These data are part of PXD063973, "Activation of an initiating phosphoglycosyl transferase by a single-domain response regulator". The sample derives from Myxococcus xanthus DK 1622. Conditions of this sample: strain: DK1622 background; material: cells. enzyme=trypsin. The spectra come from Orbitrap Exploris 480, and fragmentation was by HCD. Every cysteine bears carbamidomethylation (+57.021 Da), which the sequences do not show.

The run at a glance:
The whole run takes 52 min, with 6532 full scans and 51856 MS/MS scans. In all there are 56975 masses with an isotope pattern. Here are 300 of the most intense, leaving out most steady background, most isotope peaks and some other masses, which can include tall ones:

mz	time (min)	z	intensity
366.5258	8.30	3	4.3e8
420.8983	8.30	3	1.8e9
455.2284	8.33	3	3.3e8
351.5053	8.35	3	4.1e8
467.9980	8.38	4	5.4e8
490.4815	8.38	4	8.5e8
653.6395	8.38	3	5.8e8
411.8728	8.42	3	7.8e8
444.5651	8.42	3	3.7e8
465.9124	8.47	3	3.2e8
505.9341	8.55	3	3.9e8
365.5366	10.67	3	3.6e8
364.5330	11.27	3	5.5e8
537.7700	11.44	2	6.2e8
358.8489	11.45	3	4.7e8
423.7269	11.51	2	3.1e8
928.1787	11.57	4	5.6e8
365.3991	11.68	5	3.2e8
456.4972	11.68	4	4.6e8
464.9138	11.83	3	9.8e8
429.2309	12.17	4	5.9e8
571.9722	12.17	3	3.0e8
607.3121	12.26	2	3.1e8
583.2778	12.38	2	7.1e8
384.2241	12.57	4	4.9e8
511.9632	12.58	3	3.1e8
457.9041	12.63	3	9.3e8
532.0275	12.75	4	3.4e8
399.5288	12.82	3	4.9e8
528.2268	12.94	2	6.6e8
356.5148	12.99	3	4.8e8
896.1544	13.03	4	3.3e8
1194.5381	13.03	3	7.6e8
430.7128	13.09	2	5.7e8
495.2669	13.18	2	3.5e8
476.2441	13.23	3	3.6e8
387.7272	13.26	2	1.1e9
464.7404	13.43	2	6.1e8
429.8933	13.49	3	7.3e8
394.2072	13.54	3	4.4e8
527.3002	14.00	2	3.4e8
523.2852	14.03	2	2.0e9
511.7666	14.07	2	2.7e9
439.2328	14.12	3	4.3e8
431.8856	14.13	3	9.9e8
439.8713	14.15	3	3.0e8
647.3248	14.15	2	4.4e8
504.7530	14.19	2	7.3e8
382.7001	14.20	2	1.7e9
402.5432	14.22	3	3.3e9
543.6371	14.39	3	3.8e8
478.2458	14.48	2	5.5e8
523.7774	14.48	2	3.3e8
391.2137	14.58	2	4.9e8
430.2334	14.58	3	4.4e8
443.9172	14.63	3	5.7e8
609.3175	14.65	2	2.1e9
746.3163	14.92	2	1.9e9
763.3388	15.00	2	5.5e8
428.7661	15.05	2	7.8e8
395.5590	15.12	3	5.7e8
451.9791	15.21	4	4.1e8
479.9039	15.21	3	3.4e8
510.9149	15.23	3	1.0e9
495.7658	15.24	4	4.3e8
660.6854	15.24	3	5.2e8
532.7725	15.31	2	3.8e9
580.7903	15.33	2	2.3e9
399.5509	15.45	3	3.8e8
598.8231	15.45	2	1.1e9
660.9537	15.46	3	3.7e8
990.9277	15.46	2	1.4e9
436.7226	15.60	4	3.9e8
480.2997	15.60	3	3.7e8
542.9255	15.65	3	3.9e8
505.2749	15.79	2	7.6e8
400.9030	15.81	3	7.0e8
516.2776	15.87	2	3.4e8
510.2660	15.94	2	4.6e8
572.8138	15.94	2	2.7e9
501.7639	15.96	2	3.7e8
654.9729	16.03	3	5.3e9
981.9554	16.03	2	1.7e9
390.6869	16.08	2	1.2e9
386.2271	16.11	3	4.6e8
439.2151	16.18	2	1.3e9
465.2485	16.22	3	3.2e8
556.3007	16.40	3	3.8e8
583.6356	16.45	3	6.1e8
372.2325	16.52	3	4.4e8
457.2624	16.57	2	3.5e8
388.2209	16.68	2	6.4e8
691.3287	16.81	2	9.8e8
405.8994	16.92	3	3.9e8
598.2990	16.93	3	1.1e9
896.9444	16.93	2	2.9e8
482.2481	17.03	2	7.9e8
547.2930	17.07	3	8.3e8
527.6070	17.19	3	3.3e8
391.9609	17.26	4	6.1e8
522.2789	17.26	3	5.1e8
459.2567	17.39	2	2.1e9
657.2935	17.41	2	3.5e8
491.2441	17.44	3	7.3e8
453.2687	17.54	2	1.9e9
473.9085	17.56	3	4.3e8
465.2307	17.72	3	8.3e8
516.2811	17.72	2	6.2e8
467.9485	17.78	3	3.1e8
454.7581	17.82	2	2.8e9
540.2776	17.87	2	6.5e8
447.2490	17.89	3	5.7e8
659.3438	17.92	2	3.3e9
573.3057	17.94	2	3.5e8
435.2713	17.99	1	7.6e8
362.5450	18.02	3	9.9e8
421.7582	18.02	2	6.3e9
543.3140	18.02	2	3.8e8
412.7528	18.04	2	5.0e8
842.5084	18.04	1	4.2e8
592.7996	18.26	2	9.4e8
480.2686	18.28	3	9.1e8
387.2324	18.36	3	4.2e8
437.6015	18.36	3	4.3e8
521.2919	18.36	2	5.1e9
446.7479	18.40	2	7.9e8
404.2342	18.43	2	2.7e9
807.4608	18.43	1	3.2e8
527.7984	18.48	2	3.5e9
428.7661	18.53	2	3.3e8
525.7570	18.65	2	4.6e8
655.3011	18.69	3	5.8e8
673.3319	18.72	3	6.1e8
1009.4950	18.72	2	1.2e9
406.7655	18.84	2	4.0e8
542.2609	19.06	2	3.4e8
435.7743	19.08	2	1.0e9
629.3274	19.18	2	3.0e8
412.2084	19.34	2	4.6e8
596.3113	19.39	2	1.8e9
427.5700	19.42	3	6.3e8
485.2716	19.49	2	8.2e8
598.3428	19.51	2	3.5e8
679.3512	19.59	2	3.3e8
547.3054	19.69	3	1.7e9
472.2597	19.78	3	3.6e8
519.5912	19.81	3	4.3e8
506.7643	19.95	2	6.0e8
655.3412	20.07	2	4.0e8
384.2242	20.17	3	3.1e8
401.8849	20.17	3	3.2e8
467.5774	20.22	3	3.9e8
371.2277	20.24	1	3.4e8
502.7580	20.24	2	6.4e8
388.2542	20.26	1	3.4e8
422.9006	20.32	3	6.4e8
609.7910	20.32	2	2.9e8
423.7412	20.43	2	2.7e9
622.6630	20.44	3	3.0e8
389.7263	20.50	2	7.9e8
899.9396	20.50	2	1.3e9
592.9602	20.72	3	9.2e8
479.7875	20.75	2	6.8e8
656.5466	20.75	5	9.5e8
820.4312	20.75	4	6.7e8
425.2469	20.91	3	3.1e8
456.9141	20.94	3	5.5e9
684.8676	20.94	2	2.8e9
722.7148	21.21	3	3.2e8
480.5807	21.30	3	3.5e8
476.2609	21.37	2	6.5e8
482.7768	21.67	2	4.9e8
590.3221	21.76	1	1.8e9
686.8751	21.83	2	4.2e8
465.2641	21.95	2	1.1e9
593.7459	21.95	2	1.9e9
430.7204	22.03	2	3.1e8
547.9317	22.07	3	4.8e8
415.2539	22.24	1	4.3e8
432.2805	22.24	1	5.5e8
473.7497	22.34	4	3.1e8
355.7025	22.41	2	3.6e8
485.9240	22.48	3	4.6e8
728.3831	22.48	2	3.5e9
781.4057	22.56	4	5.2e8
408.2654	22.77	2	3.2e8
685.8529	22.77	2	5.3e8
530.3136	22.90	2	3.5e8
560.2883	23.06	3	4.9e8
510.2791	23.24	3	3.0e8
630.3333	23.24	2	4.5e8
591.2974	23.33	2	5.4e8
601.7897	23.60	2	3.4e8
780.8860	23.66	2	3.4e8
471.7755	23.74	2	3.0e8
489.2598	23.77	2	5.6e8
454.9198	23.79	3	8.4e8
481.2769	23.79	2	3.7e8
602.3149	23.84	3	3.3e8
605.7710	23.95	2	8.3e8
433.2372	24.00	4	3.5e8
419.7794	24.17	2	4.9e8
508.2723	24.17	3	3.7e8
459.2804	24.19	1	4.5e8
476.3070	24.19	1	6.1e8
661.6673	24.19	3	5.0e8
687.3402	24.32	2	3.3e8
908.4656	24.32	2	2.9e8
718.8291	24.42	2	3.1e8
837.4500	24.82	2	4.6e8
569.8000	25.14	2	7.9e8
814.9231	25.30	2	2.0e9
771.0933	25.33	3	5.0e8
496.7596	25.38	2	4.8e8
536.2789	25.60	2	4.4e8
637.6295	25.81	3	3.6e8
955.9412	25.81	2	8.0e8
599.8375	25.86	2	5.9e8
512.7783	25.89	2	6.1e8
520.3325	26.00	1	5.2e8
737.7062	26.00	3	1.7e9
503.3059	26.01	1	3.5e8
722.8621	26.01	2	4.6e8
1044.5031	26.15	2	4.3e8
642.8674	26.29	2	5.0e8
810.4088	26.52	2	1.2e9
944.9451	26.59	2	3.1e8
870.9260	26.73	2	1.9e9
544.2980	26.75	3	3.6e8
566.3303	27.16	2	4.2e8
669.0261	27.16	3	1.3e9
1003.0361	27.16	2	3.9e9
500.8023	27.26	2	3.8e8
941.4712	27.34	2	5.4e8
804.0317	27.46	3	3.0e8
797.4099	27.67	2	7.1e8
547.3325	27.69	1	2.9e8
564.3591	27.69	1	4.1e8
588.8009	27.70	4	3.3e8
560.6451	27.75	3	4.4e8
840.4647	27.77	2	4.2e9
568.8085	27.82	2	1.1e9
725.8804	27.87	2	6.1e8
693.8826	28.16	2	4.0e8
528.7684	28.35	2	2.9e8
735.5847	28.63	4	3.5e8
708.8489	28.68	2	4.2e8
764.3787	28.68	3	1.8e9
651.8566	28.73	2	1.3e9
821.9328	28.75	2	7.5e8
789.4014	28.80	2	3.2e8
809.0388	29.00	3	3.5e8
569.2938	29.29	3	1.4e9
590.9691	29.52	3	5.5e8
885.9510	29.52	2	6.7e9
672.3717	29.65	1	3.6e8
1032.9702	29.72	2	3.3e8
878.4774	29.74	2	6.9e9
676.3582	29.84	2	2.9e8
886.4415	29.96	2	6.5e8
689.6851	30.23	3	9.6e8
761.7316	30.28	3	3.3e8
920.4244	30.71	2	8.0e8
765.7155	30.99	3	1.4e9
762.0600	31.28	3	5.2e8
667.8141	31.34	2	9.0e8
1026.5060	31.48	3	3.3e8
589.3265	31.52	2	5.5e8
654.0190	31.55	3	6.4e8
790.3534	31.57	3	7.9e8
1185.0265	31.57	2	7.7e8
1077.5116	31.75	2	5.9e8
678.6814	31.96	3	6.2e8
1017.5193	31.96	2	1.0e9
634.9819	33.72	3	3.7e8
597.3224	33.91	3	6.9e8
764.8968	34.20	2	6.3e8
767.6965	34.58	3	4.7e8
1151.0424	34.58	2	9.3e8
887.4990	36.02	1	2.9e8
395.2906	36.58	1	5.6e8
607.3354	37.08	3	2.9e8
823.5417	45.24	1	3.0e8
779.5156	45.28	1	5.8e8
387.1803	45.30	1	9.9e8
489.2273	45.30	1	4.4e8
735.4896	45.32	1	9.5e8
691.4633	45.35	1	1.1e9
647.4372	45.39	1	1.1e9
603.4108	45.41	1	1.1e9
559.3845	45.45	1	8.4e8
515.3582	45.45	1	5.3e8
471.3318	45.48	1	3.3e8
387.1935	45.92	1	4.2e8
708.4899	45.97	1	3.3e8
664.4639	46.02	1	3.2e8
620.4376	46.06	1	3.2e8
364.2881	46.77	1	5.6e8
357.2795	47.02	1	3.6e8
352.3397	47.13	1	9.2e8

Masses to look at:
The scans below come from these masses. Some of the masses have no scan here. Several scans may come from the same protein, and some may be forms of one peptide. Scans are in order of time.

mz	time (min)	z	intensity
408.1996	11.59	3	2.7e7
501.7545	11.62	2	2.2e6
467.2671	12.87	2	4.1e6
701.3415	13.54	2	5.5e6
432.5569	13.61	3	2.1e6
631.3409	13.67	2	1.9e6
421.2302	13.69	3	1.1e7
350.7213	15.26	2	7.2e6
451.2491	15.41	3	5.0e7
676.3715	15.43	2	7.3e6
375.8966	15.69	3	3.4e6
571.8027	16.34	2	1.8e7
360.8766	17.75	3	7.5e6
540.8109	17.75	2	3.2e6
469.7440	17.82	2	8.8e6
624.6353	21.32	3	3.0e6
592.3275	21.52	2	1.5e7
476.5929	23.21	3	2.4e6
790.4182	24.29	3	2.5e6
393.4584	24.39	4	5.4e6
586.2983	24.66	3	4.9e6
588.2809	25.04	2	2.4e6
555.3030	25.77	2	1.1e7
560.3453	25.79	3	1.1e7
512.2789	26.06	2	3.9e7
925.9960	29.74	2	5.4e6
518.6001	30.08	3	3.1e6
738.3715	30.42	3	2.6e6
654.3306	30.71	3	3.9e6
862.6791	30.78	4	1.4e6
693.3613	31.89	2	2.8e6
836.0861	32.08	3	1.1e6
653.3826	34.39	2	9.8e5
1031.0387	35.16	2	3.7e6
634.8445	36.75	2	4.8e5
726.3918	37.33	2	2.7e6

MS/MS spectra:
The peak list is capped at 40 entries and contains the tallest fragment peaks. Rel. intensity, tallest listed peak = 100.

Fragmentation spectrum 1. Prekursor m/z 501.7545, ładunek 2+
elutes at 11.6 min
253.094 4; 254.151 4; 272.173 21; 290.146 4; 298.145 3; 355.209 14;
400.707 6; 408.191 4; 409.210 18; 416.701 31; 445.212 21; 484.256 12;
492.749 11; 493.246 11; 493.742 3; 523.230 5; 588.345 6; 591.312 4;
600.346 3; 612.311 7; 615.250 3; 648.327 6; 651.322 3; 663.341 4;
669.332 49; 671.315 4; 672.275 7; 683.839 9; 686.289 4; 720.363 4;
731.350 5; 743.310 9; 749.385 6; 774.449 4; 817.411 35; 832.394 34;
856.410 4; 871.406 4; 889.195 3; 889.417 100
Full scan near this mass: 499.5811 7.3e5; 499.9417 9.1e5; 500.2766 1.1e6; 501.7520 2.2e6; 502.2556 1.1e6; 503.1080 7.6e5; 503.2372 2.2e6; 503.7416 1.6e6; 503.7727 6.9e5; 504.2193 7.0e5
Best candidate: IGYGQEHAK [99%]
Protein: 2-oxoglutarate-dependent ethylene/succinate-forming enzyme (MXAN_1466, Q1DCA0)
Matched peaks:
889.42: y8
669.33: y6
832.39: y7
416.70: y7²⁺
445.21: y8²⁺
355.21: y3
484.26: y4
493.25: precursor-NH3²⁺
492.75: precursor-H2O²⁺
612.31: y5
871.41: y8-H2O
408.19: y7-NH3²⁺
651.32: y6-H2O
298.15: y5-NH3²⁺

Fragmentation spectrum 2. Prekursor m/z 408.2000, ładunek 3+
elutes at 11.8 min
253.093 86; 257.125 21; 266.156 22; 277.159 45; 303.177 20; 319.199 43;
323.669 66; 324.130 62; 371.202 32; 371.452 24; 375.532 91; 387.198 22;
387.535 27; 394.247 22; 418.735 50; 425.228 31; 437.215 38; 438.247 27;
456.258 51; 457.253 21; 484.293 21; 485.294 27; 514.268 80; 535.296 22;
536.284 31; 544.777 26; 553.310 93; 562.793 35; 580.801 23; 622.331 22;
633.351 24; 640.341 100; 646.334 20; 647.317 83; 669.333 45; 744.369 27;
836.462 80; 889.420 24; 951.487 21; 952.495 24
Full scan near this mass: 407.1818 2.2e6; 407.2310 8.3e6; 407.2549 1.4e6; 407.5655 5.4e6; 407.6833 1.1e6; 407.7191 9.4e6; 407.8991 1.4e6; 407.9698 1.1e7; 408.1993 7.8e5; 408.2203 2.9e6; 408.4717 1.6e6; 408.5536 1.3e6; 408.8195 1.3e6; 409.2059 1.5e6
Best candidate: GYIGYGQEHAK [60%]
Protein: 2-oxoglutarate-dependent ethylene/succinate-forming enzyme (MXAN_1466, Q1DCA0), if the peptide is right
Matched peaks:
669.33: y6
889.42: y8
Likely interfering peptide: GAQVIAHDPVSPHTAK (4+), giving b3 257.13, y3 319.20, y4 456.26, y5 553.31, y6 640.34, y8 836.46, y9 951.49

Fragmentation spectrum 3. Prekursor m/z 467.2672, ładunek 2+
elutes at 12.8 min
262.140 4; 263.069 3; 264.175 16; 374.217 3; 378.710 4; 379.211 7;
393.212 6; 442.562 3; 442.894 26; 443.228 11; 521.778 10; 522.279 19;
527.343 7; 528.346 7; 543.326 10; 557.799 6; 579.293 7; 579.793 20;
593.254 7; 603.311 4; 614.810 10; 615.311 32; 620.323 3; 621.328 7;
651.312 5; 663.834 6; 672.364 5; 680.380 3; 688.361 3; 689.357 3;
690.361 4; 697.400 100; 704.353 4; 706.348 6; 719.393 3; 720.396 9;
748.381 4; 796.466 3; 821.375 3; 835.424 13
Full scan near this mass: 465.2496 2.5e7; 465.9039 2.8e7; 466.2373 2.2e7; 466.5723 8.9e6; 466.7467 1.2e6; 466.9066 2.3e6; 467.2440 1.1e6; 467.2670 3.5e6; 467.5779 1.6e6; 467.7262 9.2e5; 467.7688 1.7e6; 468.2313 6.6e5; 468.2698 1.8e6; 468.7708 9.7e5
Best candidate: HVPSPLAGR [55%]
Protein: PatA-like N-terminal domain-containing protein (MXAN_5196, Q1D1X4), if the peptide is right
Matched peaks:
697.40: y7
680.38: y7-NH3
796.47: y8

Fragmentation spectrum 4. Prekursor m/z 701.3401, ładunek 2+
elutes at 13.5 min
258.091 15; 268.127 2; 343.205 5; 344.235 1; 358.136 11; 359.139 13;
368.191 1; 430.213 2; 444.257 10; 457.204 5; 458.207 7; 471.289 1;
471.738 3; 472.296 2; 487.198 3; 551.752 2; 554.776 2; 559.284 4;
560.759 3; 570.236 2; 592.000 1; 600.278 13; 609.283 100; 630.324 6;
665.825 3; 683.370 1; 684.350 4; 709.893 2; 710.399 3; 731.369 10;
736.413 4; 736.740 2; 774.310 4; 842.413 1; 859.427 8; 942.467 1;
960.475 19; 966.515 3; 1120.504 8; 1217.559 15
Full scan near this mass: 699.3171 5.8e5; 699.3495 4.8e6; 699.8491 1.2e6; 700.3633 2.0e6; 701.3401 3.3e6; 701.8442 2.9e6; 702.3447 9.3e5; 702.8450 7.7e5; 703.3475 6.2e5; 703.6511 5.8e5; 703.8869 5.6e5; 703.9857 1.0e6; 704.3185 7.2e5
Best candidate: ALPCTQTADTPAR [99%]
Protein: 2-oxoglutarate-dependent ethylene/succinate-forming enzyme (MXAN_1466, Q1DCA0)
Matched peaks:
609.28: y11²⁺
960.48: y9
258.09: PC internal
1217.56: y11
359.14: PCT internal
600.28: y11-H2O²⁺
444.26: y4
731.37: y7
859.43: y8
1120.50: y10
630.32: y6
343.21: y3
559.28: y5
560.76: y10²⁺
487.20: PCTQ internal
471.74: y9-H2O²⁺
665.83: y12²⁺
430.21: y8²⁺
551.75: y10-H2O²⁺
942.47: y9-H2O

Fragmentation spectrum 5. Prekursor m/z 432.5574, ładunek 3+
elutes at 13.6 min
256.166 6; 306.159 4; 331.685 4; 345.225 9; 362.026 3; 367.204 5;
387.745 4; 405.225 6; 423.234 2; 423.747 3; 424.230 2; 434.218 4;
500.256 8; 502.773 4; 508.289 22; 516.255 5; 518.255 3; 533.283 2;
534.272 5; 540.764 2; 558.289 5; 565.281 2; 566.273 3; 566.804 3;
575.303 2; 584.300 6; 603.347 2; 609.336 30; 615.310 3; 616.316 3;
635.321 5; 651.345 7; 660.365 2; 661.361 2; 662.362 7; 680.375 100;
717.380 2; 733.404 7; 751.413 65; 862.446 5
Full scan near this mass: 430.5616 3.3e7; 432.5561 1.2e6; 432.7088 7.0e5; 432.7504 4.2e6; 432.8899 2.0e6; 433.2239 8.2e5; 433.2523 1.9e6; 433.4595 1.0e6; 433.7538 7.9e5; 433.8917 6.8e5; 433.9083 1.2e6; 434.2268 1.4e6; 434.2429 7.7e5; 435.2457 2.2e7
Best candidate: GAPAHGAVTEVMR [90%]
Protein: diguanylate cyclase (MXAN_2997, Q1D817)
Matched peaks:
500.26: y9²⁺
584.30: y11²⁺
405.23: y3
635.32: y5
516.26: y4-H2O
862.45: y8
534.27: y4
434.22: b5
306.16: y2
575.30: y11-H2O²⁺
Likely interfering peptide: IAATYVAR (2+), giving b3 256.17, y3 345.23, y4 508.29, y5 609.34, y6 680.38, y7 751.41

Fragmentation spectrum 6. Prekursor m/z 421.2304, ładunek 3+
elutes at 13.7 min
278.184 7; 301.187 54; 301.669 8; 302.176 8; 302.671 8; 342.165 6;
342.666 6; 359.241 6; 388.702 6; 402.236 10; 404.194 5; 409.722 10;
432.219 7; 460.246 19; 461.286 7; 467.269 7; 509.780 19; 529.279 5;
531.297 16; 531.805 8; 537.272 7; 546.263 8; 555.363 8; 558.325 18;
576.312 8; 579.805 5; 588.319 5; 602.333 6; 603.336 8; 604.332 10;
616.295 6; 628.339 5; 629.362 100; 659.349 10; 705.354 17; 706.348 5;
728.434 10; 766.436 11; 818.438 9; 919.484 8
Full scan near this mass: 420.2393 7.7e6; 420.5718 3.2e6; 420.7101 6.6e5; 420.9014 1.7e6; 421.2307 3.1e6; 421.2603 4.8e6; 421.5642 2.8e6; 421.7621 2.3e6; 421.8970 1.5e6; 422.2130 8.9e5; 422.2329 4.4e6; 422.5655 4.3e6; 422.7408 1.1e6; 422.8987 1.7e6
Best candidate: SGVVTLEDTGRK [99%]
Protein: Alcohol dehydrogenase, iron-containing (MXAN_5629, Q1D0Q5)
Matched peaks:
509.78: y9²⁺
460.25: y8²⁺
705.35: y6
409.72: y7²⁺
818.44: y7
576.31: y5
919.48: y8
461.29: y4
Likely interfering peptide: LVAGVTPGK (2+), giving y3 301.19, y4 402.24, y6 558.33, y7 629.36, y8 728.43

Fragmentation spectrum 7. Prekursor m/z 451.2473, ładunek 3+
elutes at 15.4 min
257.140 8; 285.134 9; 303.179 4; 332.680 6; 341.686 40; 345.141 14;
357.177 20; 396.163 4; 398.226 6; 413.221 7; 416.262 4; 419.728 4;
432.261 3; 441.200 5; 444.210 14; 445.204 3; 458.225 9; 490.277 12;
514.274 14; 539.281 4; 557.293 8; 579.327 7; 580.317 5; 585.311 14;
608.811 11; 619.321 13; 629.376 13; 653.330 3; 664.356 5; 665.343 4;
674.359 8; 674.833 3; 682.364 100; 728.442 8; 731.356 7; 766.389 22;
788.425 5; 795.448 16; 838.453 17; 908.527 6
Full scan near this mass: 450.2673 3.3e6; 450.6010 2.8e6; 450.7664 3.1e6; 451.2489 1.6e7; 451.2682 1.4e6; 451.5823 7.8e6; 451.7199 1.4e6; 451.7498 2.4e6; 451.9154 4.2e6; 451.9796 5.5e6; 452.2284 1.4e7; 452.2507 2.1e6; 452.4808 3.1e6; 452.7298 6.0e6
Best candidate: VTNEIIPATTHR [99%]
Protein: 2-oxoglutarate-dependent ethylene/succinate-forming enzyme (MXAN_1466, Q1DCA0)
Matched peaks:
682.36: y6
341.69: y6²⁺
357.18: NEI internal
795.45: y7
585.31: y5
444.21: b4
514.27: y4
345.14: TNE internal
458.23: TNEI internal
557.29: b5
332.68: y6-H2O²⁺
908.53: y8
398.23: y7²⁺
664.36: y6-H2O
665.34: y6-NH3
539.28: b5-H2O

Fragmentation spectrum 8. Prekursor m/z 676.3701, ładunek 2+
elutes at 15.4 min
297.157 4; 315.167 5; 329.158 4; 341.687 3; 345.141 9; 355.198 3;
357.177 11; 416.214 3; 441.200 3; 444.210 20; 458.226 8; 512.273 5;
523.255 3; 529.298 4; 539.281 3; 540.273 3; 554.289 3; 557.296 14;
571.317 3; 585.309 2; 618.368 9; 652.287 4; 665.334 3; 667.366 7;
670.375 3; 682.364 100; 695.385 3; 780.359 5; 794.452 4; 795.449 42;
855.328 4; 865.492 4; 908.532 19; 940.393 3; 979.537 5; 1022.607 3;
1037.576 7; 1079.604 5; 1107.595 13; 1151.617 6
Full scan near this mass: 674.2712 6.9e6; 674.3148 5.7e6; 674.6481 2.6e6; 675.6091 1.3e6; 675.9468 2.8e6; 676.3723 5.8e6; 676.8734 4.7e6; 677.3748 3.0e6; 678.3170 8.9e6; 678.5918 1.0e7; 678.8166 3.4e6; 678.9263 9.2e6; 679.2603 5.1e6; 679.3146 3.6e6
Same neutral mass as scan 7, at another charge and at about the same time. The peaks in common include scan 7's b4, b5, y5, y6, y6²⁺, y7 and y8.
Best candidate: VTNEIIPATTHR [99%]
Protein: 2-oxoglutarate-dependent ethylene/succinate-forming enzyme (MXAN_1466, Q1DCA0)
Matched peaks:
682.36: y6
795.45: y7
444.21: b4
908.53: y8
557.30: b5
357.18: NEI internal
345.14: TNE internal
458.23: TNEI internal
667.37: precursor-H2O²⁺
1037.58: y9
1151.62: y10
315.17: b3
529.30: a5
297.16: b3-H2O
540.27: b5-NH3
416.21: a4
539.28: b5-H2O
665.33: y6-NH3
670.38: b6
341.69: y6²⁺
585.31: y5

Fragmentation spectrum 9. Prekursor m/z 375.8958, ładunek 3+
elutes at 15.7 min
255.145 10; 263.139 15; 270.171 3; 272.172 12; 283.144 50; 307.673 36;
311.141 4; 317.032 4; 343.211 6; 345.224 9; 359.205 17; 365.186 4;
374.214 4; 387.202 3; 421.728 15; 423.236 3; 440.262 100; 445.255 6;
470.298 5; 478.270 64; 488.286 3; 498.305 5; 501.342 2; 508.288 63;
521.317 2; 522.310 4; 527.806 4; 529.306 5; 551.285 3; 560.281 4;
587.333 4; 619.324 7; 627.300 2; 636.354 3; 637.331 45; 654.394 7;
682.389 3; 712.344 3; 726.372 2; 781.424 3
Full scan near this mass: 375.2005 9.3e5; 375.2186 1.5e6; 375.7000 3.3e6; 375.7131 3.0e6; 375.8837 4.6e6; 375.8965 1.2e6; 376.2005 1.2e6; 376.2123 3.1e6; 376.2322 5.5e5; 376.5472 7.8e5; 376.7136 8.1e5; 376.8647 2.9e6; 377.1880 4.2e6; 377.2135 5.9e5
Best candidate: KLNAAVGIPSR [85%]
Protein: Alcohol dehydrogenase, iron-containing (MXAN_5629, Q1D0Q5)
Matched peaks:
359.21: y3
654.39: b7
529.31: y5
498.31: b5
682.39: y7-NH3

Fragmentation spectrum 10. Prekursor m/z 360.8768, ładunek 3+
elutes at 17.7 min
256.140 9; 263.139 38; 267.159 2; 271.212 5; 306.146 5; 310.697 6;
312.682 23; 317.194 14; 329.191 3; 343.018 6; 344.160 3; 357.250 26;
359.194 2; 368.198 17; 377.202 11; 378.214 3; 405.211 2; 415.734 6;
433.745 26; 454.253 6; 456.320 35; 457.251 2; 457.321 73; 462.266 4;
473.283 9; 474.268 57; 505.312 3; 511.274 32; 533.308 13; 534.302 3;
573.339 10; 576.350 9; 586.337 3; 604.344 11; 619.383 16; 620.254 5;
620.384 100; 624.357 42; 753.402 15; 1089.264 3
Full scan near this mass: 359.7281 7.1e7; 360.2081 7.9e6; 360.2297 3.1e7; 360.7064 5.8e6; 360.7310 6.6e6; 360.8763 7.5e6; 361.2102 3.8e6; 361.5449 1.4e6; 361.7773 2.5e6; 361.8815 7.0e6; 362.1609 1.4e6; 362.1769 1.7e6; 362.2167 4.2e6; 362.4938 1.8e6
Best candidate: TILELGHAAR [99%]
Protein: PatA-like N-terminal domain-containing protein (MXAN_5196, Q1D1X4)
Matched peaks:
624.36: y6
511.27: y5
433.75: y8²⁺
312.68: y6²⁺
368.20: y7-H2O²⁺
753.40: y7
317.19: y3
377.20: y7²⁺
256.14: y5²⁺
454.25: y4

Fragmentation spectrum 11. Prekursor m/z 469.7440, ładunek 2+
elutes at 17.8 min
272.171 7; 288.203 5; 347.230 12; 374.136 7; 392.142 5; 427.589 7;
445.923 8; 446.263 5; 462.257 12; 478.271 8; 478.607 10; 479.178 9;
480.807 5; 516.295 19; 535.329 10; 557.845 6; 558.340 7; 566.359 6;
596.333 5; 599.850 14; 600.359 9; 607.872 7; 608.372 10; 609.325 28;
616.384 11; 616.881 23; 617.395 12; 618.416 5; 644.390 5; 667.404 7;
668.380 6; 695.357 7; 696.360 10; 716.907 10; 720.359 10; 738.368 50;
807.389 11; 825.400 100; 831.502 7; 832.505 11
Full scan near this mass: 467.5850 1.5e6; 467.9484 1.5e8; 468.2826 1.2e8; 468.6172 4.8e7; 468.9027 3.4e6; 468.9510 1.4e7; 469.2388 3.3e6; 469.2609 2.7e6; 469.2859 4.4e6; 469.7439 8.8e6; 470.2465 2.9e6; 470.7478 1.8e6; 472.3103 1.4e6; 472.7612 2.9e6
Best candidate: LSEFDVTK [99%]
Protein: PatA-like N-terminal domain-containing protein (MXAN_5196, Q1D1X4)
Matched peaks:
825.40: y7
738.37: y6
609.33: y5
347.23: y3
462.26: y4
807.39: y7-H2O
720.36: y6-H2O
479.18: SEFD internal

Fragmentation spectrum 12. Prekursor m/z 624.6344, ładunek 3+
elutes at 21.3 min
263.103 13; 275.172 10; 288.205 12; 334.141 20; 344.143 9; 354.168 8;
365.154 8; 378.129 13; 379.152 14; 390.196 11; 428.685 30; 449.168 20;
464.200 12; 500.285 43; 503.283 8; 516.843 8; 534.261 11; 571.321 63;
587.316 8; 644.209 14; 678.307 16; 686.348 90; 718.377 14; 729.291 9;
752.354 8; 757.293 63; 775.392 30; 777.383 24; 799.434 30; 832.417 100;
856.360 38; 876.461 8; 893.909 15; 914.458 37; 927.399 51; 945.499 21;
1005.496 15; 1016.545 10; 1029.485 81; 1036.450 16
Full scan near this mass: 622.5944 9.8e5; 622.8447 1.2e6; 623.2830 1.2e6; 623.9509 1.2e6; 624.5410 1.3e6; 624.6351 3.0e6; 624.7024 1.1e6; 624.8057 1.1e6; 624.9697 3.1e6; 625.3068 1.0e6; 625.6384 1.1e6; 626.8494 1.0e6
Best candidate: SHSCDGIVALGGGSALDAGK [99%]
Protein: Alcohol dehydrogenase, iron-containing (MXAN_5629, Q1D0Q5)
Matched peaks:
832.42: y10
757.29: b7
927.40: b9
856.36: b8
775.39: y9
428.69: b8²⁺
945.50: y11
644.21: b6
718.38: y8
379.15: b7²⁺
464.20: b9²⁺
390.20: y4
275.17: y3
1016.55: y12
503.28: y5
Likely interfering peptide: AFDDLDAPVER (2+), giving b3 334.14, b4 449.17, y4 500.29, y5 571.32, y6 686.35, y7 799.43, y8 914.46, y9 1029.49

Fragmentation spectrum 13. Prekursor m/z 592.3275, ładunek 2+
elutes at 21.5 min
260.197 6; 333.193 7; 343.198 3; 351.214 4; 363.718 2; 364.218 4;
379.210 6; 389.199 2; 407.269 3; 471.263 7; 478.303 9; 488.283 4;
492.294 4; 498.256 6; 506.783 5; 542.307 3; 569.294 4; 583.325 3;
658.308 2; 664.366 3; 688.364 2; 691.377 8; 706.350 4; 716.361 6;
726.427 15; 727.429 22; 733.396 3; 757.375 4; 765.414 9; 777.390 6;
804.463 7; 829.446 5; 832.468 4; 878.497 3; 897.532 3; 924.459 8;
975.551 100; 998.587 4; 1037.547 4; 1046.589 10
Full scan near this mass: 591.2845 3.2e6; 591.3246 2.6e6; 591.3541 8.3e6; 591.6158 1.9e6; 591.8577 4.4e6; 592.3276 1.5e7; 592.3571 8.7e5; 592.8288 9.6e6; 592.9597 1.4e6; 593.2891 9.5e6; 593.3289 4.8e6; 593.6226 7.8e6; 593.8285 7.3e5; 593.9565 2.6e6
Best candidate: HAPITADAFLK [99%]
Protein: 2-oxoglutarate-dependent ethylene/succinate-forming enzyme (MXAN_1466, Q1DCA0)
Matched peaks:
975.55: y9
1046.59: y10
478.30: y4
765.41: y7
924.46: b9
260.20: y2
777.39: b8
498.26: PITAD internal
488.28: y9²⁺
569.29: PITADA internal
706.35: b7
1037.55: b10
878.50: y8
664.37: y6
407.27: y3
583.33: precursor-H2O²⁺
389.20: b8²⁺

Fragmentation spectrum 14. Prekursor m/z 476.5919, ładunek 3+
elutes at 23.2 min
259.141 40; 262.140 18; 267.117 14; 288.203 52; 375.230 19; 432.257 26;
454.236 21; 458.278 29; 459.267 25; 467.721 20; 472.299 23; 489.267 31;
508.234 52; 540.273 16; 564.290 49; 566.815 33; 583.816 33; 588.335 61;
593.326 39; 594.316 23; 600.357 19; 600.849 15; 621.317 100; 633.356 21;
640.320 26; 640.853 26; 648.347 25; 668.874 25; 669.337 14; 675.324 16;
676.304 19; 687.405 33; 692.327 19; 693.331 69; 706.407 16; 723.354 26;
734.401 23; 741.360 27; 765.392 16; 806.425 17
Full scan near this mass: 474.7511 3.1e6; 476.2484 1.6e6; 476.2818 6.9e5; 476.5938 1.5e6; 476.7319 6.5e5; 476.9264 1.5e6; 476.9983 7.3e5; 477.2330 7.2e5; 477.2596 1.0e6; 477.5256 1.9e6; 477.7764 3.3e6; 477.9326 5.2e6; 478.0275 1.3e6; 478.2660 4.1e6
Best candidate: ERPAWTVVNLDK [99%]
Protein: dTDP-glucose 4,6-dehydratase (rfbB, Q1D3J2)
Matched peaks:
588.34: y5
687.41: y6
583.82: b10²⁺
489.27: y4
741.36: b6
640.32: b5
640.85: y11-H2O²⁺
723.35: b6-H2O
454.24: b4
262.14: y2
Likely interfering peptide: RMYGLLENQFR (3+), giving b4 508.23, y4 564.29, b5 621.32, y5 693.33, b6 734.40

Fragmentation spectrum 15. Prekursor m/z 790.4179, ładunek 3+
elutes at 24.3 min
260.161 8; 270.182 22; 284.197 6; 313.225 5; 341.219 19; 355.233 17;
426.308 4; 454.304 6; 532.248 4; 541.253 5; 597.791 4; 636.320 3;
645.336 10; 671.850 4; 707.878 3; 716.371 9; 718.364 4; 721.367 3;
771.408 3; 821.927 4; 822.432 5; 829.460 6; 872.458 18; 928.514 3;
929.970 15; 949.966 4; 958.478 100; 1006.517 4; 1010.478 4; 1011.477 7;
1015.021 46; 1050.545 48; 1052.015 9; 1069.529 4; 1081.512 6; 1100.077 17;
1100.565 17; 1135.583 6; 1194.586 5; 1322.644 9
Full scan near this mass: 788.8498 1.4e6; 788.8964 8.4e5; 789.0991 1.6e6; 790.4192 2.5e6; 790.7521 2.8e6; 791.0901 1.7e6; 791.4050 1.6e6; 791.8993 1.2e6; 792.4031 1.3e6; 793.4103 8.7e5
Best candidate: VAVALGDTTQAREEVLAGNAIDR [99%]
Protein: Alcohol dehydrogenase, iron-containing (MXAN_5629, Q1D0Q5)
Matched peaks:
958.48: y18²⁺
1050.55: y20²⁺
1015.02: y19²⁺
270.18: b3
341.22: b4
872.46: y16²⁺
1100.08: y21²⁺
355.23: AVAL internal
929.97: y17²⁺
645.34: y6
716.37: y7
284.20: VAL internal
829.46: y8
454.30: b5
1135.58: y22²⁺
822.43: y15²⁺ isotope
313.23: a4
426.31: a5
1006.52: y19-NH3²⁺
949.97: y18-NH3²⁺
821.93: y15²⁺
671.85: y12²⁺
721.37: b14²⁺
928.51: y9
771.41: y14²⁺

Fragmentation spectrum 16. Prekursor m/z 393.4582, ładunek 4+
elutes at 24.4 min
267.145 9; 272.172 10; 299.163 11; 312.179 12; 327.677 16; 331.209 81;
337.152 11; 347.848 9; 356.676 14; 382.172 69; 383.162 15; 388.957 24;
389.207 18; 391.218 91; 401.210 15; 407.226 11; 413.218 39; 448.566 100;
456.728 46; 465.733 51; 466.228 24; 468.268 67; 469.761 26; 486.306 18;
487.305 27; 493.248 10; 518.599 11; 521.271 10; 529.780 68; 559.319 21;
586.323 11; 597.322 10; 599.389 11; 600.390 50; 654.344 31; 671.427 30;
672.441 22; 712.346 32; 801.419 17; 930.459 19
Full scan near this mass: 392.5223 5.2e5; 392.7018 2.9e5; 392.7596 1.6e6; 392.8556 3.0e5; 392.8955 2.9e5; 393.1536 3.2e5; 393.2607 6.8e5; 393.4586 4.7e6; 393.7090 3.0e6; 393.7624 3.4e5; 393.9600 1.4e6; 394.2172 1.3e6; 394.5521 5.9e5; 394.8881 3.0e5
Best candidate: QVGDLKEFWHVGR [99%]
Protein: 2-oxoglutarate-dependent ethylene/succinate-forming enzyme (MXAN_1466, Q1DCA0)
Matched peaks:
448.57: y11³⁺
391.22: y9³⁺
331.21: y3
382.17: b4-H2O
529.78: y8²⁺
468.27: y4
465.73: y7²⁺
456.73: y7-H2O²⁺
654.34: y5
388.96: precursor-H2O⁴⁺
930.46: y7
389.21: precursor-H2O⁴⁺ isotope
801.42: y6
327.68: y5²⁺
401.21: y6²⁺
312.18: b6-H2O²⁺
586.32: y9²⁺
521.27: y8-NH3²⁺
267.15: b3-H2O

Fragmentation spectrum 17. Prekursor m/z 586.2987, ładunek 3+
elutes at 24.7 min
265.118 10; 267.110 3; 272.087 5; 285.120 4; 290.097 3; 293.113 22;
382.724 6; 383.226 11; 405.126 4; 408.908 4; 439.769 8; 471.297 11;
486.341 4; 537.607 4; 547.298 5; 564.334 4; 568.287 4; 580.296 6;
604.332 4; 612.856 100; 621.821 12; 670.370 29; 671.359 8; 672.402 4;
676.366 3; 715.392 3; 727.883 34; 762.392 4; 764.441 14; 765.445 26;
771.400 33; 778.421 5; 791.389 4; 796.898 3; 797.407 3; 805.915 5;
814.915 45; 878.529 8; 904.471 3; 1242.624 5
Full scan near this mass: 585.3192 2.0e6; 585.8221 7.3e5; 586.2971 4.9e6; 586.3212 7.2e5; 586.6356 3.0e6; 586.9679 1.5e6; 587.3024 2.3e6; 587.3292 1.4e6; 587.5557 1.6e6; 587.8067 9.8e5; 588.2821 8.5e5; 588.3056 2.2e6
Best candidate: GASSDDPADRLGEVLVR [99%]
Protein: PatA-like N-terminal domain-containing protein (MXAN_5196, Q1D1X4)
Matched peaks:
612.86: y11²⁺
814.92: y15²⁺
727.88: y13²⁺
771.40: y14²⁺
670.37: y12²⁺
471.30: y8²⁺
580.30: precursor-H2O³⁺
272.09: SSD-H2O internal
805.92: y15-H2O²⁺
564.33: y10²⁺
672.40: y6
486.34: y4
762.39: y14-H2O²⁺
285.12: b4-H2O
405.13: SSDD internal
290.10: SSD internal

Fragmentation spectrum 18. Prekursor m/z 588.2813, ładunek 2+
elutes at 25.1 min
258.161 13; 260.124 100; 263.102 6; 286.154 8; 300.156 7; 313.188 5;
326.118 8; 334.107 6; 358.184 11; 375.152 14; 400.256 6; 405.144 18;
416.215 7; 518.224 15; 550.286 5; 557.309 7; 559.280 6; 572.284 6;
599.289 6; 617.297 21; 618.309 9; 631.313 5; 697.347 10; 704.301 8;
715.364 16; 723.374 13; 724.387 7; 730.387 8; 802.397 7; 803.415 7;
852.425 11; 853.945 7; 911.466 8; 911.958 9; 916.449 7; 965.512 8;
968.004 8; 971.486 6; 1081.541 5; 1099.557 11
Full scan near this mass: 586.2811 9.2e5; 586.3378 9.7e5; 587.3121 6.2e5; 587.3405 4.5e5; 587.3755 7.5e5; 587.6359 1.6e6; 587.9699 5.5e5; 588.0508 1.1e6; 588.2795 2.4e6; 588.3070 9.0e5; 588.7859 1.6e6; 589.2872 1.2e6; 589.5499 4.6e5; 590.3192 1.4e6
Best candidate: VLSDMAIADPSG [60%]
Protein: Large ribosomal subunit protein bL20 (rplT, Q1D6E1), if the peptide is right
Matched peaks:
260.12: y3
617.30: b6
405.14: SDMA internal
375.15: y4
730.39: b7
300.16: IAD internal
916.45: b9
599.29: b6-H2O
559.28: y6
334.11: SDM internal

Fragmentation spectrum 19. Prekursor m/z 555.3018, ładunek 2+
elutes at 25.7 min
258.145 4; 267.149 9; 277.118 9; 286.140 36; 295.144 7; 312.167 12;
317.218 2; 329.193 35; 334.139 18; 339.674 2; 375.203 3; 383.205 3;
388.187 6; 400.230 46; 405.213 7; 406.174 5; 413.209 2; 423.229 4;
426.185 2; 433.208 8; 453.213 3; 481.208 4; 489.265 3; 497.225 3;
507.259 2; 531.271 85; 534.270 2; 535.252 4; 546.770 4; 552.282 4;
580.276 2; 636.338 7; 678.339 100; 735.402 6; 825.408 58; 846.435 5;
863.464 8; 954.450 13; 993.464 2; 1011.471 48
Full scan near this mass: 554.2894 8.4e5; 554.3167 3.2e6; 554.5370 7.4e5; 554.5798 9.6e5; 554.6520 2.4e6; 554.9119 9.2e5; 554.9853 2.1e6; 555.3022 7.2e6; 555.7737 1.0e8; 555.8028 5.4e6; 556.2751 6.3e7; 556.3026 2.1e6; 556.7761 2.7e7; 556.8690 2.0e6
Best candidate: FVQVFGDGIK [90%]
Protein: 2-oxoglutarate-dependent ethylene/succinate-forming enzyme (MXAN_1466, Q1DCA0)
Matched peaks:
863.46: y8
636.34: y6
735.40: y7
846.44: y8-NH3
423.23: y8-H2O²⁺
375.20: b3
489.27: y5
317.22: y3
Likely interfering peptide: VGEFFMAPGR (2+), giving b3 286.14, y3 329.19, y4 400.23, b4 433.21, y5 531.27, b5 580.28, y6 678.34, y7 825.41, y8 954.45, y9 1011.47

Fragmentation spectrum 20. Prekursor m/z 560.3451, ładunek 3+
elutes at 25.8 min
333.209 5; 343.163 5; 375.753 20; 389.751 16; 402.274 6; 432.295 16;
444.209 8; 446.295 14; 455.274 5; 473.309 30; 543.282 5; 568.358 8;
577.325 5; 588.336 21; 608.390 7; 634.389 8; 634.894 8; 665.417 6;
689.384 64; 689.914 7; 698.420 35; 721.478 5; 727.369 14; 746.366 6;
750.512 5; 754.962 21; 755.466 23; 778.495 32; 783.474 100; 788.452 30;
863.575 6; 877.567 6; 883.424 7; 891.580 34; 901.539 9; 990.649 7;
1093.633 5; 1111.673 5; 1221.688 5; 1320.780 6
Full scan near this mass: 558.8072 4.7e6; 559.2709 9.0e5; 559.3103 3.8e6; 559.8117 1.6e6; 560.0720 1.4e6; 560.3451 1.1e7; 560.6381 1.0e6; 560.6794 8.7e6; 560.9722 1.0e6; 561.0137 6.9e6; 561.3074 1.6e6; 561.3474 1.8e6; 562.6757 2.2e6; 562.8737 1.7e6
Best candidate: LGIQRPLLVTDAGVVK [99%]
Protein: Alcohol dehydrogenase, iron-containing (MXAN_5629, Q1D0Q5)
Matched peaks:
783.47: y15²⁺
689.38: y7
698.42: y13²⁺
891.58: b8
778.50: b7
788.45: y8
473.31: y5
755.47: y14²⁺ isotope
588.34: y6
754.96: y14²⁺
389.75: b7²⁺
446.30: b8²⁺
901.54: y9
568.36: b5
634.89: y12²⁺ isotope
634.39: y12²⁺
689.91: y13-NH3²⁺
990.65: b9
402.27: y4
665.42: b6
333.21: b6²⁺
455.27: GIQR internal
1111.67: y11
343.16: DAGV internal

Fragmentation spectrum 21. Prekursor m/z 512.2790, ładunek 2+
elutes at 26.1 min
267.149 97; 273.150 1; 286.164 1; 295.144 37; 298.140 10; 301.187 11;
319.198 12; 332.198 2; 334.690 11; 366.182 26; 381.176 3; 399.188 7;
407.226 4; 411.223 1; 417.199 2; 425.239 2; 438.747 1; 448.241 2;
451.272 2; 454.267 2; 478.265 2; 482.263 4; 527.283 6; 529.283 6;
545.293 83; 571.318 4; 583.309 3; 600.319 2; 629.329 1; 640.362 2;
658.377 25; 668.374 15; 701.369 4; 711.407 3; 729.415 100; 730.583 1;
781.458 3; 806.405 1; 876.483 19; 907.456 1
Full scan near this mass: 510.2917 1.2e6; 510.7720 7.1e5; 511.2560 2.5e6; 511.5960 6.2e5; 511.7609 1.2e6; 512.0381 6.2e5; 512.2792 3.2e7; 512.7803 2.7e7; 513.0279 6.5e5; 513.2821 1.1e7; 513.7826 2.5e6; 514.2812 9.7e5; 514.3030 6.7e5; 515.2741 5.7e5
Best candidate: FFALPEATK [99%]
Protein: 2-oxoglutarate-dependent ethylene/succinate-forming enzyme (MXAN_1466, Q1DCA0)
Matched peaks:
729.42: y7
267.15: a2
545.29: y5
295.14: b2
366.18: b3
658.38: y6
876.48: y8
319.20: y3
301.19: y3-H2O
298.14: PEA internal
399.19: PEAT internal
527.28: y5-H2O
711.41: y7-H2O
640.36: y6-H2O
448.24: y4
332.20: FAL internal
438.75: y8²⁺
273.15: y5²⁺
411.22: ALPE internal

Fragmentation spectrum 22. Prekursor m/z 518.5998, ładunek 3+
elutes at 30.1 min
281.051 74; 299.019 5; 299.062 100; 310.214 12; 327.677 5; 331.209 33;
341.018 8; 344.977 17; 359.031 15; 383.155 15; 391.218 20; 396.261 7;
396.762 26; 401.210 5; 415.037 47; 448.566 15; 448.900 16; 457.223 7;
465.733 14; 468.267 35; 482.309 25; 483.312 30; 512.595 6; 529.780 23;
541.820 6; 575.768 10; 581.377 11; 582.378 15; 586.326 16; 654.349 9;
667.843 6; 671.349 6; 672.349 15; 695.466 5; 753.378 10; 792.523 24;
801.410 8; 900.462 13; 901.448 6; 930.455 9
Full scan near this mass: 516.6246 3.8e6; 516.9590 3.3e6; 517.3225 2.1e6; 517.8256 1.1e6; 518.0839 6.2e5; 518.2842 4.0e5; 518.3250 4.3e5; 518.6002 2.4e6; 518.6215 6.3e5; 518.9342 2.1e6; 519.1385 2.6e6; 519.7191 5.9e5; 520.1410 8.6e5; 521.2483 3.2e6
Relative to scan 16, the neutral mass is about 17.03 Da lighter. The peaks in common include scan 16's y5²⁺, y6, y6²⁺, y7, y7²⁺, y8²⁺, y9²⁺ and y11³⁺.
Best candidate: (pyro)-QVGDLKEFWHVGR [99%]
Protein: 2-oxoglutarate-dependent ethylene/succinate-forming enzyme (MXAN_1466, Q1DCA0)
Matched peaks:
468.27: y4
331.21: y3
529.78: y8²⁺
448.90: y11³⁺ isotope
586.33: y9²⁺
448.57: y11³⁺
672.35: y11²⁺
383.16: b4
465.73: y7²⁺
753.38: b7
654.35: y5
930.46: y7
801.41: y6
457.22: y7-NH3²⁺
512.60: precursor-H2O³⁺
327.68: y5²⁺
401.21: y6²⁺

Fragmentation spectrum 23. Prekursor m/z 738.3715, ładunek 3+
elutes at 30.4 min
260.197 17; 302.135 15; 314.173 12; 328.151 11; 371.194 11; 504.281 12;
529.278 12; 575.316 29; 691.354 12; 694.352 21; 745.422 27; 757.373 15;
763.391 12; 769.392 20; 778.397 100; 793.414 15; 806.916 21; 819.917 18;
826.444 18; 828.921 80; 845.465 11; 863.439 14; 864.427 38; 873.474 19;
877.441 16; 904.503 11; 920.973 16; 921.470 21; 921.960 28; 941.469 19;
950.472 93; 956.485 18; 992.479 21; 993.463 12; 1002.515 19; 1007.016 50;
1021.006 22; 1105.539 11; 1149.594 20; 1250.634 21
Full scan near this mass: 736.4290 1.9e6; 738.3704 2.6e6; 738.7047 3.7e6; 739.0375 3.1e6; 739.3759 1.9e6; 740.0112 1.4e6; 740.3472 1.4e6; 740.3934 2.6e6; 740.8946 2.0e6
Best candidate: AELGWTPAHTFEQGLAETVR [99%]
Protein: dTDP-glucose 4,6-dehydratase (rfbB, Q1D3J2)
Matched peaks:
778.40: y14²⁺
950.47: y17²⁺
828.92: y15²⁺
1007.02: y18²⁺
575.32: y5
921.96: y16²⁺
745.42: y7
1250.63: y11
694.35: y12²⁺
769.39: y14-H2O²⁺
1149.59: y10
873.47: y8
1002.52: y9
941.47: y17-H2O²⁺
819.92: y15-H2O²⁺
302.14: AET internal
314.17: b3
504.28: y4
371.19: b4

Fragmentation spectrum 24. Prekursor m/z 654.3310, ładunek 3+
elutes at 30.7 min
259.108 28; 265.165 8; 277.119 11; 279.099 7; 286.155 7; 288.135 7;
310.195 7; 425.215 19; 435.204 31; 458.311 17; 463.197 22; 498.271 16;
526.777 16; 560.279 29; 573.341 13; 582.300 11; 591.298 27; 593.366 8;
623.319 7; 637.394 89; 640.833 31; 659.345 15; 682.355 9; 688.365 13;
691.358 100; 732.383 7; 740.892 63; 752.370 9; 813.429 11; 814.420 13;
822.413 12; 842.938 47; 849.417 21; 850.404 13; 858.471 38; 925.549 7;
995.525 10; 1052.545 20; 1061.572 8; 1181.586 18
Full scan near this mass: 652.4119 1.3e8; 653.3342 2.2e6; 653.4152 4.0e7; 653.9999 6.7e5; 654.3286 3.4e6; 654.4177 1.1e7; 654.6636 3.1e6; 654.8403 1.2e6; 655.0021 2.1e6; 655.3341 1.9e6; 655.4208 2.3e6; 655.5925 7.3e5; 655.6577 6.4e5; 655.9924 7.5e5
Best candidate: EFGFVTVEGHGIDDGLIR [99%]
Protein: 2-oxoglutarate-dependent ethylene/succinate-forming enzyme (MXAN_1466, Q1DCA0)
Matched peaks:
691.36: y13²⁺
740.89: y14²⁺
842.94: y16²⁺
858.47: y8
640.83: y12²⁺
259.11: b2-H2O
591.30: y11²⁺
463.20: b4-H2O
1052.55: y10
1181.59: y11
458.31: y4
526.78: y10²⁺
498.27: y9²⁺
814.42: y15²⁺
573.34: y5
688.37: y6
582.30: y11-H2O²⁺
277.12: b2
995.53: y9
682.36: y13-H2O²⁺
732.38: y14-NH3²⁺

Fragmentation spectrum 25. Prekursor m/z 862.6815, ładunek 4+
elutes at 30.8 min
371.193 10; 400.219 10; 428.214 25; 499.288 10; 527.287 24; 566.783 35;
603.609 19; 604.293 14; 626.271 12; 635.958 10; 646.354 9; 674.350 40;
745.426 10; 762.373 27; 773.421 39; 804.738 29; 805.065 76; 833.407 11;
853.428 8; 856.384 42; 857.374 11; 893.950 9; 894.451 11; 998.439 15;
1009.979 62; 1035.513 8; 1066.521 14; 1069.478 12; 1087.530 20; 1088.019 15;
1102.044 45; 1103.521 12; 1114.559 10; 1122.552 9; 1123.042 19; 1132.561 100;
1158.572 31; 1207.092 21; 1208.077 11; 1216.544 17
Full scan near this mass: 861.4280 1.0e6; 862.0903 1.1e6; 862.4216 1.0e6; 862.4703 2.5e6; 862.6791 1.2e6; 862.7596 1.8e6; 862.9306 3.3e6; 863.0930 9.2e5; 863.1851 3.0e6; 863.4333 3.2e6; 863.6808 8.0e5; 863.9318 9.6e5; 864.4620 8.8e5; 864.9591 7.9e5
Best candidate: YDDAKGGDQYVRDDLPPLIAIPTTAGTGSEVGR [90%]
Protein: Alcohol dehydrogenase, iron-containing (MXAN_5629, Q1D0Q5)
Matched peaks:
1132.56: y12
805.07: b22³⁺
1009.98: b18²⁺
1102.04: b20²⁺
856.38: b15²⁺
566.78: y12²⁺
1158.57: b21²⁺
762.37: y8
428.21: PTTAG internal
1207.09: b22²⁺
603.61: b16³⁺
1066.52: b19²⁺
833.41: y9
635.96: b17³⁺
371.19: PTTA internal
1114.56: y12-H2O
1035.51: y11

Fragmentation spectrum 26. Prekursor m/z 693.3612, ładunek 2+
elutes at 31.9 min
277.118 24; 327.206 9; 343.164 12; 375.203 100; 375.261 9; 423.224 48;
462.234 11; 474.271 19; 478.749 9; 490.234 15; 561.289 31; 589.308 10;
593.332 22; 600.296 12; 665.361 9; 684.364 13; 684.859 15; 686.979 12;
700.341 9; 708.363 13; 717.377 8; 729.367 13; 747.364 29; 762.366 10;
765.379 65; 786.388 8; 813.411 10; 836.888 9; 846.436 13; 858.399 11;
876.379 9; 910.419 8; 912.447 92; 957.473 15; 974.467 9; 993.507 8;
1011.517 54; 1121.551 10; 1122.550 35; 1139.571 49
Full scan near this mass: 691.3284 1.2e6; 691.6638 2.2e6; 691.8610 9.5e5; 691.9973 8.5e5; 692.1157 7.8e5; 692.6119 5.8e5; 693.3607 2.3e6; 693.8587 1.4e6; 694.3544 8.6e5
Relative to scan 19, this peptide measures about 276.12 Da heavier. Recurring here: scan 19's b3. Shifted by that mass: scan 19's y3 to 593.33 (y5 here), y5 to 765.38 (y7 here), y6 to 912.45 (y8 here), y7 to 1011.52 (y9 here), y8 to 1139.57 (y10 here).
Best candidate: FVQVFGDGIKEF [99%]
Protein: 2-oxoglutarate-dependent ethylene/succinate-forming enzyme (MXAN_1466, Q1DCA0)
Matched peaks:
375.20: b3
912.45: y8
765.38: y7
1011.52: y9
1139.57: y10
423.22: y3
1122.55: y10-NH3
561.29: y10-H2O²⁺
747.36: y7-H2O
277.12: y2-H2O
593.33: y5
474.27: b4
708.36: y6
343.16: GDGI internal
327.21: VQV internal
993.51: y9-H2O

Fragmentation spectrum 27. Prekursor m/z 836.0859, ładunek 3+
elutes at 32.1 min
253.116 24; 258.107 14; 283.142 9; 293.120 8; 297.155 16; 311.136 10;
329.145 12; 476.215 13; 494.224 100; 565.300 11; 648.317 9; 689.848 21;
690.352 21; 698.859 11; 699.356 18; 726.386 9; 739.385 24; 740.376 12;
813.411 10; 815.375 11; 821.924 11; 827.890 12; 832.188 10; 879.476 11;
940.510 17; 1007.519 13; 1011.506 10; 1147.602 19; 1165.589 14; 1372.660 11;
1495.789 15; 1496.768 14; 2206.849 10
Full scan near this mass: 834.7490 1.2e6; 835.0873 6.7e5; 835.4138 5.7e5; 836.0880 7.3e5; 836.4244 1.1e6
Best candidate: NVTLGRPTTPEETVFLQEPGSSF [90%]
Protein: DUF924 domain-containing protein (MXAN_0640, Q1DEL5)
Matched peaks:
494.22: y5
253.12: y2
739.39: b14-H2O²⁺
690.35: b13-NH3²⁺
689.85: b13-H2O²⁺
940.51: b9
297.16: b3-H2O
1495.79: b14
258.11: QE internal
476.22: y5-H2O
329.15: PGSS internal
821.92: b15²⁺
698.86: b13²⁺
1011.51: y18²⁺
813.41: b15-NH3²⁺

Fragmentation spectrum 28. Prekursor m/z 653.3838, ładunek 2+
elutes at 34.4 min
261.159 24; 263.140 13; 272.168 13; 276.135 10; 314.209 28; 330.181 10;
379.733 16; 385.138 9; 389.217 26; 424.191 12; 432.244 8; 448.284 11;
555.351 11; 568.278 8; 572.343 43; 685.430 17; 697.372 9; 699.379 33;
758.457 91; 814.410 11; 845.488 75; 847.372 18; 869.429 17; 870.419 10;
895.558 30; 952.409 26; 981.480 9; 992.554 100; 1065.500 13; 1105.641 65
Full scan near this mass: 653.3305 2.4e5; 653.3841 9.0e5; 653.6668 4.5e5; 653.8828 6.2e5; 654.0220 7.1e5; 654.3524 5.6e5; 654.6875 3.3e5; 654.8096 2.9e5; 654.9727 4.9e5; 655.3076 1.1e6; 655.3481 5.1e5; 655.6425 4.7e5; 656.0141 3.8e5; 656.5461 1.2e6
Best candidate: TVIFSPYLLPR [99%]
Protein: Alcohol dehydrogenase, iron-containing (MXAN_5629, Q1D0Q5)
Matched peaks:
992.55: y8
758.46: y6
845.49: y7
1105.64: y9
314.21: b3
261.16: IF internal
379.73: y6²⁺
272.17: y2
Likely interfering peptide: KYEFPGDDIPIIPGSALK (3+), giving b4 568.28, y6 572.34, y9 895.56, b8 952.41

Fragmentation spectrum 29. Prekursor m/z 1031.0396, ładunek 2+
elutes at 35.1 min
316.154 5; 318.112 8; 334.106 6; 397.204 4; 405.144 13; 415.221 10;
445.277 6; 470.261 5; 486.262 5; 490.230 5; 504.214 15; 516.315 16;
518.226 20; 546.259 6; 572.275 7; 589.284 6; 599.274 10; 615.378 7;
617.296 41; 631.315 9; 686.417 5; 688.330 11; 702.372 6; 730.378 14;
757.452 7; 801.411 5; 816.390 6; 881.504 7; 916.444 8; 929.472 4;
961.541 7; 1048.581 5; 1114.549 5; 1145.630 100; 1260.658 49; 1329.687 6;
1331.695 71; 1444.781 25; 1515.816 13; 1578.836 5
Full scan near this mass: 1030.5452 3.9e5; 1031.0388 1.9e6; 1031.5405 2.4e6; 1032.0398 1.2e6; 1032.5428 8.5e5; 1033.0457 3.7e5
Best candidate: VLSDMAIADPSGFAAVANIAK [99%]
Protein: Large ribosomal subunit protein bL20 (rplT, Q1D6E1)
Matched peaks:
1145.63: y12
1331.70: y14
1260.66: y13
617.30: b6
1444.78: y15
516.32: y5
730.38: b7
405.14: SDMA internal
1515.82: y16
415.22: b4
916.44: b9
318.11: DMA internal
757.45: y8
961.54: y10
615.38: y6
445.28: y4
546.26: b5
334.11: SDM internal
686.42: y7
801.41: b8
1048.58: y11
397.20: b4-H2O

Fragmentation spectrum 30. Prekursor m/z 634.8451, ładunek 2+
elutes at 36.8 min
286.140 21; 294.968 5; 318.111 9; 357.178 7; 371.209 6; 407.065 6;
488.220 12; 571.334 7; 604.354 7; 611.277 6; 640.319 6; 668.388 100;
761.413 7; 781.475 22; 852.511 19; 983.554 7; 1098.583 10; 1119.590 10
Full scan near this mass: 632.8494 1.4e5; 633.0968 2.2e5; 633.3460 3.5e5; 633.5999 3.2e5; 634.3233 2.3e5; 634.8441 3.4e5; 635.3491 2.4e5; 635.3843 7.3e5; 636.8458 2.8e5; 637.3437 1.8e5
Best candidate: GLDMALPPLWR [99%]
Protein: DUF924 domain-containing protein (MXAN_0640, Q1DEL5)
Matched peaks:
668.39: y5
781.48: y6
286.14: b3
852.51: y7
488.22: b5
1098.58: y9
318.11: DMA internal
571.33: y4
983.55: y8

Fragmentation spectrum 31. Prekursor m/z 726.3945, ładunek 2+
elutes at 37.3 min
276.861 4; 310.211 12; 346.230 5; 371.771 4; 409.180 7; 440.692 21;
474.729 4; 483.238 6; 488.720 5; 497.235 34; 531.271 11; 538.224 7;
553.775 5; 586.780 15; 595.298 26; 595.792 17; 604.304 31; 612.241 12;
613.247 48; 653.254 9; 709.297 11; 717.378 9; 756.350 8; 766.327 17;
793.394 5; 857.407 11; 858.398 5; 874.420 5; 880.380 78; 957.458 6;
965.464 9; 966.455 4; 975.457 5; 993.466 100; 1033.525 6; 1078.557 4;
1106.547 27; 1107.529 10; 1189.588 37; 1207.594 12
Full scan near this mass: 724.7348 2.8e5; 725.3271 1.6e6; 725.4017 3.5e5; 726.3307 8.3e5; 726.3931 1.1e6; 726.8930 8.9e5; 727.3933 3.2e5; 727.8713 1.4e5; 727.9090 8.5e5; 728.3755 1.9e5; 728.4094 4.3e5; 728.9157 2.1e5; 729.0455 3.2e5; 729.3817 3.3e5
Best candidate: AAEHEDINLITLL [90%]
Protein: 2-oxoglutarate-dependent ethylene/succinate-forming enzyme (MXAN_1466, Q1DCA0)
Matched peaks:
993.47: b9
880.38: b8
1189.59: b11-H2O
497.24: b9²⁺
604.30: b11²⁺
1106.55: b10
595.30: b11-H2O²⁺
440.69: b8²⁺
595.79: b11-NH3²⁺
766.33: b7
1207.59: b11
965.46: a9
653.25: b6
717.38: precursor-H2O²⁺
409.18: b4
538.22: b5
553.78: b10²⁺
346.23: y3
488.72: b9-NH3²⁺
975.46: b9-H2O
1078.56: a10

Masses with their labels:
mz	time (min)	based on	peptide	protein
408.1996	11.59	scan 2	GYIGYGQEHAK (uncertain)	2-oxoglutarate-dependent ethylene/succinate-forming enzyme (Q1DCA0), if the peptide is right
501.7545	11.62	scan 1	IGYGQEHAK	2-oxoglutarate-dependent ethylene/succinate-forming enzyme (Q1DCA0)
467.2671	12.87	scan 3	HVPSPLAGR (uncertain)	PatA-like N-terminal domain-containing protein (Q1D1X4), if the peptide is right
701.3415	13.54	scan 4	ALPCTQTADTPAR	2-oxoglutarate-dependent ethylene/succinate-forming enzyme (Q1DCA0)
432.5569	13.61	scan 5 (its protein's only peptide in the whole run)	GAPAHGAVTEVMR	diguanylate cyclase (Q1D817) (rests on one peptide)
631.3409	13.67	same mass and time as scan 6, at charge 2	SGVVTLEDTGRK	Alcohol dehydrogenase, iron-containing (Q1D0Q5)
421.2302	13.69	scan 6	SGVVTLEDTGRK	Alcohol dehydrogenase, iron-containing (Q1D0Q5)
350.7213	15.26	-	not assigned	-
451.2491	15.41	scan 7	VTNEIIPATTHR	2-oxoglutarate-dependent ethylene/succinate-forming enzyme (Q1DCA0)
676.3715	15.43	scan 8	VTNEIIPATTHR	2-oxoglutarate-dependent ethylene/succinate-forming enzyme (Q1DCA0)
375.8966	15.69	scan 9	KLNAAVGIPSR	Alcohol dehydrogenase, iron-containing (Q1D0Q5)
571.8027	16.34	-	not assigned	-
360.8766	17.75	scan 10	TILELGHAAR	PatA-like N-terminal domain-containing protein (Q1D1X4)
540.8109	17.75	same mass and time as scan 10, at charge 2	TILELGHAAR	PatA-like N-terminal domain-containing protein (Q1D1X4)
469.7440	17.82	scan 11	LSEFDVTK	PatA-like N-terminal domain-containing protein (Q1D1X4)
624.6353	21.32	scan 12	SHSCDGIVALGGGSALDAGK	Alcohol dehydrogenase, iron-containing (Q1D0Q5)
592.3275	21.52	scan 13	HAPITADAFLK	2-oxoglutarate-dependent ethylene/succinate-forming enzyme (Q1DCA0)
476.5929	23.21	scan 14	ERPAWTVVNLDK	rfbB
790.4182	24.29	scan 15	VAVALGDTTQAREEVLAGNAIDR	Alcohol dehydrogenase, iron-containing (Q1D0Q5)
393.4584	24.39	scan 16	QVGDLKEFWHVGR	2-oxoglutarate-dependent ethylene/succinate-forming enzyme (Q1DCA0)
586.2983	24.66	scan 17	GASSDDPADRLGEVLVR	PatA-like N-terminal domain-containing protein (Q1D1X4)
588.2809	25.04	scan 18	VLSDMAIADPSG (uncertain)	rplT, if the peptide is right
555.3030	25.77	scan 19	FVQVFGDGIK	2-oxoglutarate-dependent ethylene/succinate-forming enzyme (Q1DCA0)
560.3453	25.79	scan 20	LGIQRPLLVTDAGVVK	Alcohol dehydrogenase, iron-containing (Q1D0Q5)
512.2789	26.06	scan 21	FFALPEATK	2-oxoglutarate-dependent ethylene/succinate-forming enzyme (Q1DCA0)
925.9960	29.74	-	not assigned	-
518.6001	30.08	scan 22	(pyro)-QVGDLKEFWHVGR	2-oxoglutarate-dependent ethylene/succinate-forming enzyme (Q1DCA0)
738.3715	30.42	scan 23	AELGWTPAHTFEQGLAETVR	rfbB
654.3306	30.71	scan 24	EFGFVTVEGHGIDDGLIR	2-oxoglutarate-dependent ethylene/succinate-forming enzyme (Q1DCA0)
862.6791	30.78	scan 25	YDDAKGGDQYVRDDLPPLIAIPTTAGTGSEVGR	Alcohol dehydrogenase, iron-containing (Q1D0Q5)
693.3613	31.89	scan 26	FVQVFGDGIKEF	2-oxoglutarate-dependent ethylene/succinate-forming enzyme (Q1DCA0)
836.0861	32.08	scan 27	NVTLGRPTTPEETVFLQEPGSSF	DUF924 domain-containing protein (Q1DEL5)
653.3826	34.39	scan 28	TVIFSPYLLPR	Alcohol dehydrogenase, iron-containing (Q1D0Q5)
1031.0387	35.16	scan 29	VLSDMAIADPSGFAAVANIAK	rplT
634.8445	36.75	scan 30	GLDMALPPLWR	DUF924 domain-containing protein (Q1DEL5)
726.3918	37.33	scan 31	AAEHEDINLITLL	2-oxoglutarate-dependent ethylene/succinate-forming enzyme (Q1DCA0)

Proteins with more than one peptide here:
- Scans 1, 4, 7, 8, 13, 16, 19, 21, 22, 24, 26 and 31: 10 peptides of 2-oxoglutarate-dependent ethylene/succinate-forming enzyme (MXAN_1466, Q1DCA0). These scans cover residues 27-54, 63-71, 86-94, 97-109, 196-208, 246-257 and 287-310 of its 320 residues. Scan 2 may belong here too.
- Scans 6, 9, 12, 15, 20, 25 and 28: 7 peptides of Alcohol dehydrogenase, iron-containing (MXAN_5629, Q1D0Q5). These scans cover residues 38-53, 95-114, 129-184, 315-337 and 340-350 of its 394 residues.
- Scans 10, 11 and 17: 3 peptides of PatA-like N-terminal domain-containing protein (MXAN_5196, Q1D1X4). These scans cover residues 141-157 and 289-306 of its 481 residues. Scan 3 may belong here too.
- Scans 14 and 23: 2 peptides of dTDP-glucose 4,6-dehydratase (rfbB, Q1D3J2). These scans cover residues 23-34 and 289-308 of its 341 residues.
- Scans 27 and 30: 2 peptides of DUF924 domain-containing protein (MXAN_0640, Q1DEL5). These scans cover residues 95-105 and 162-184 of its 184 residues.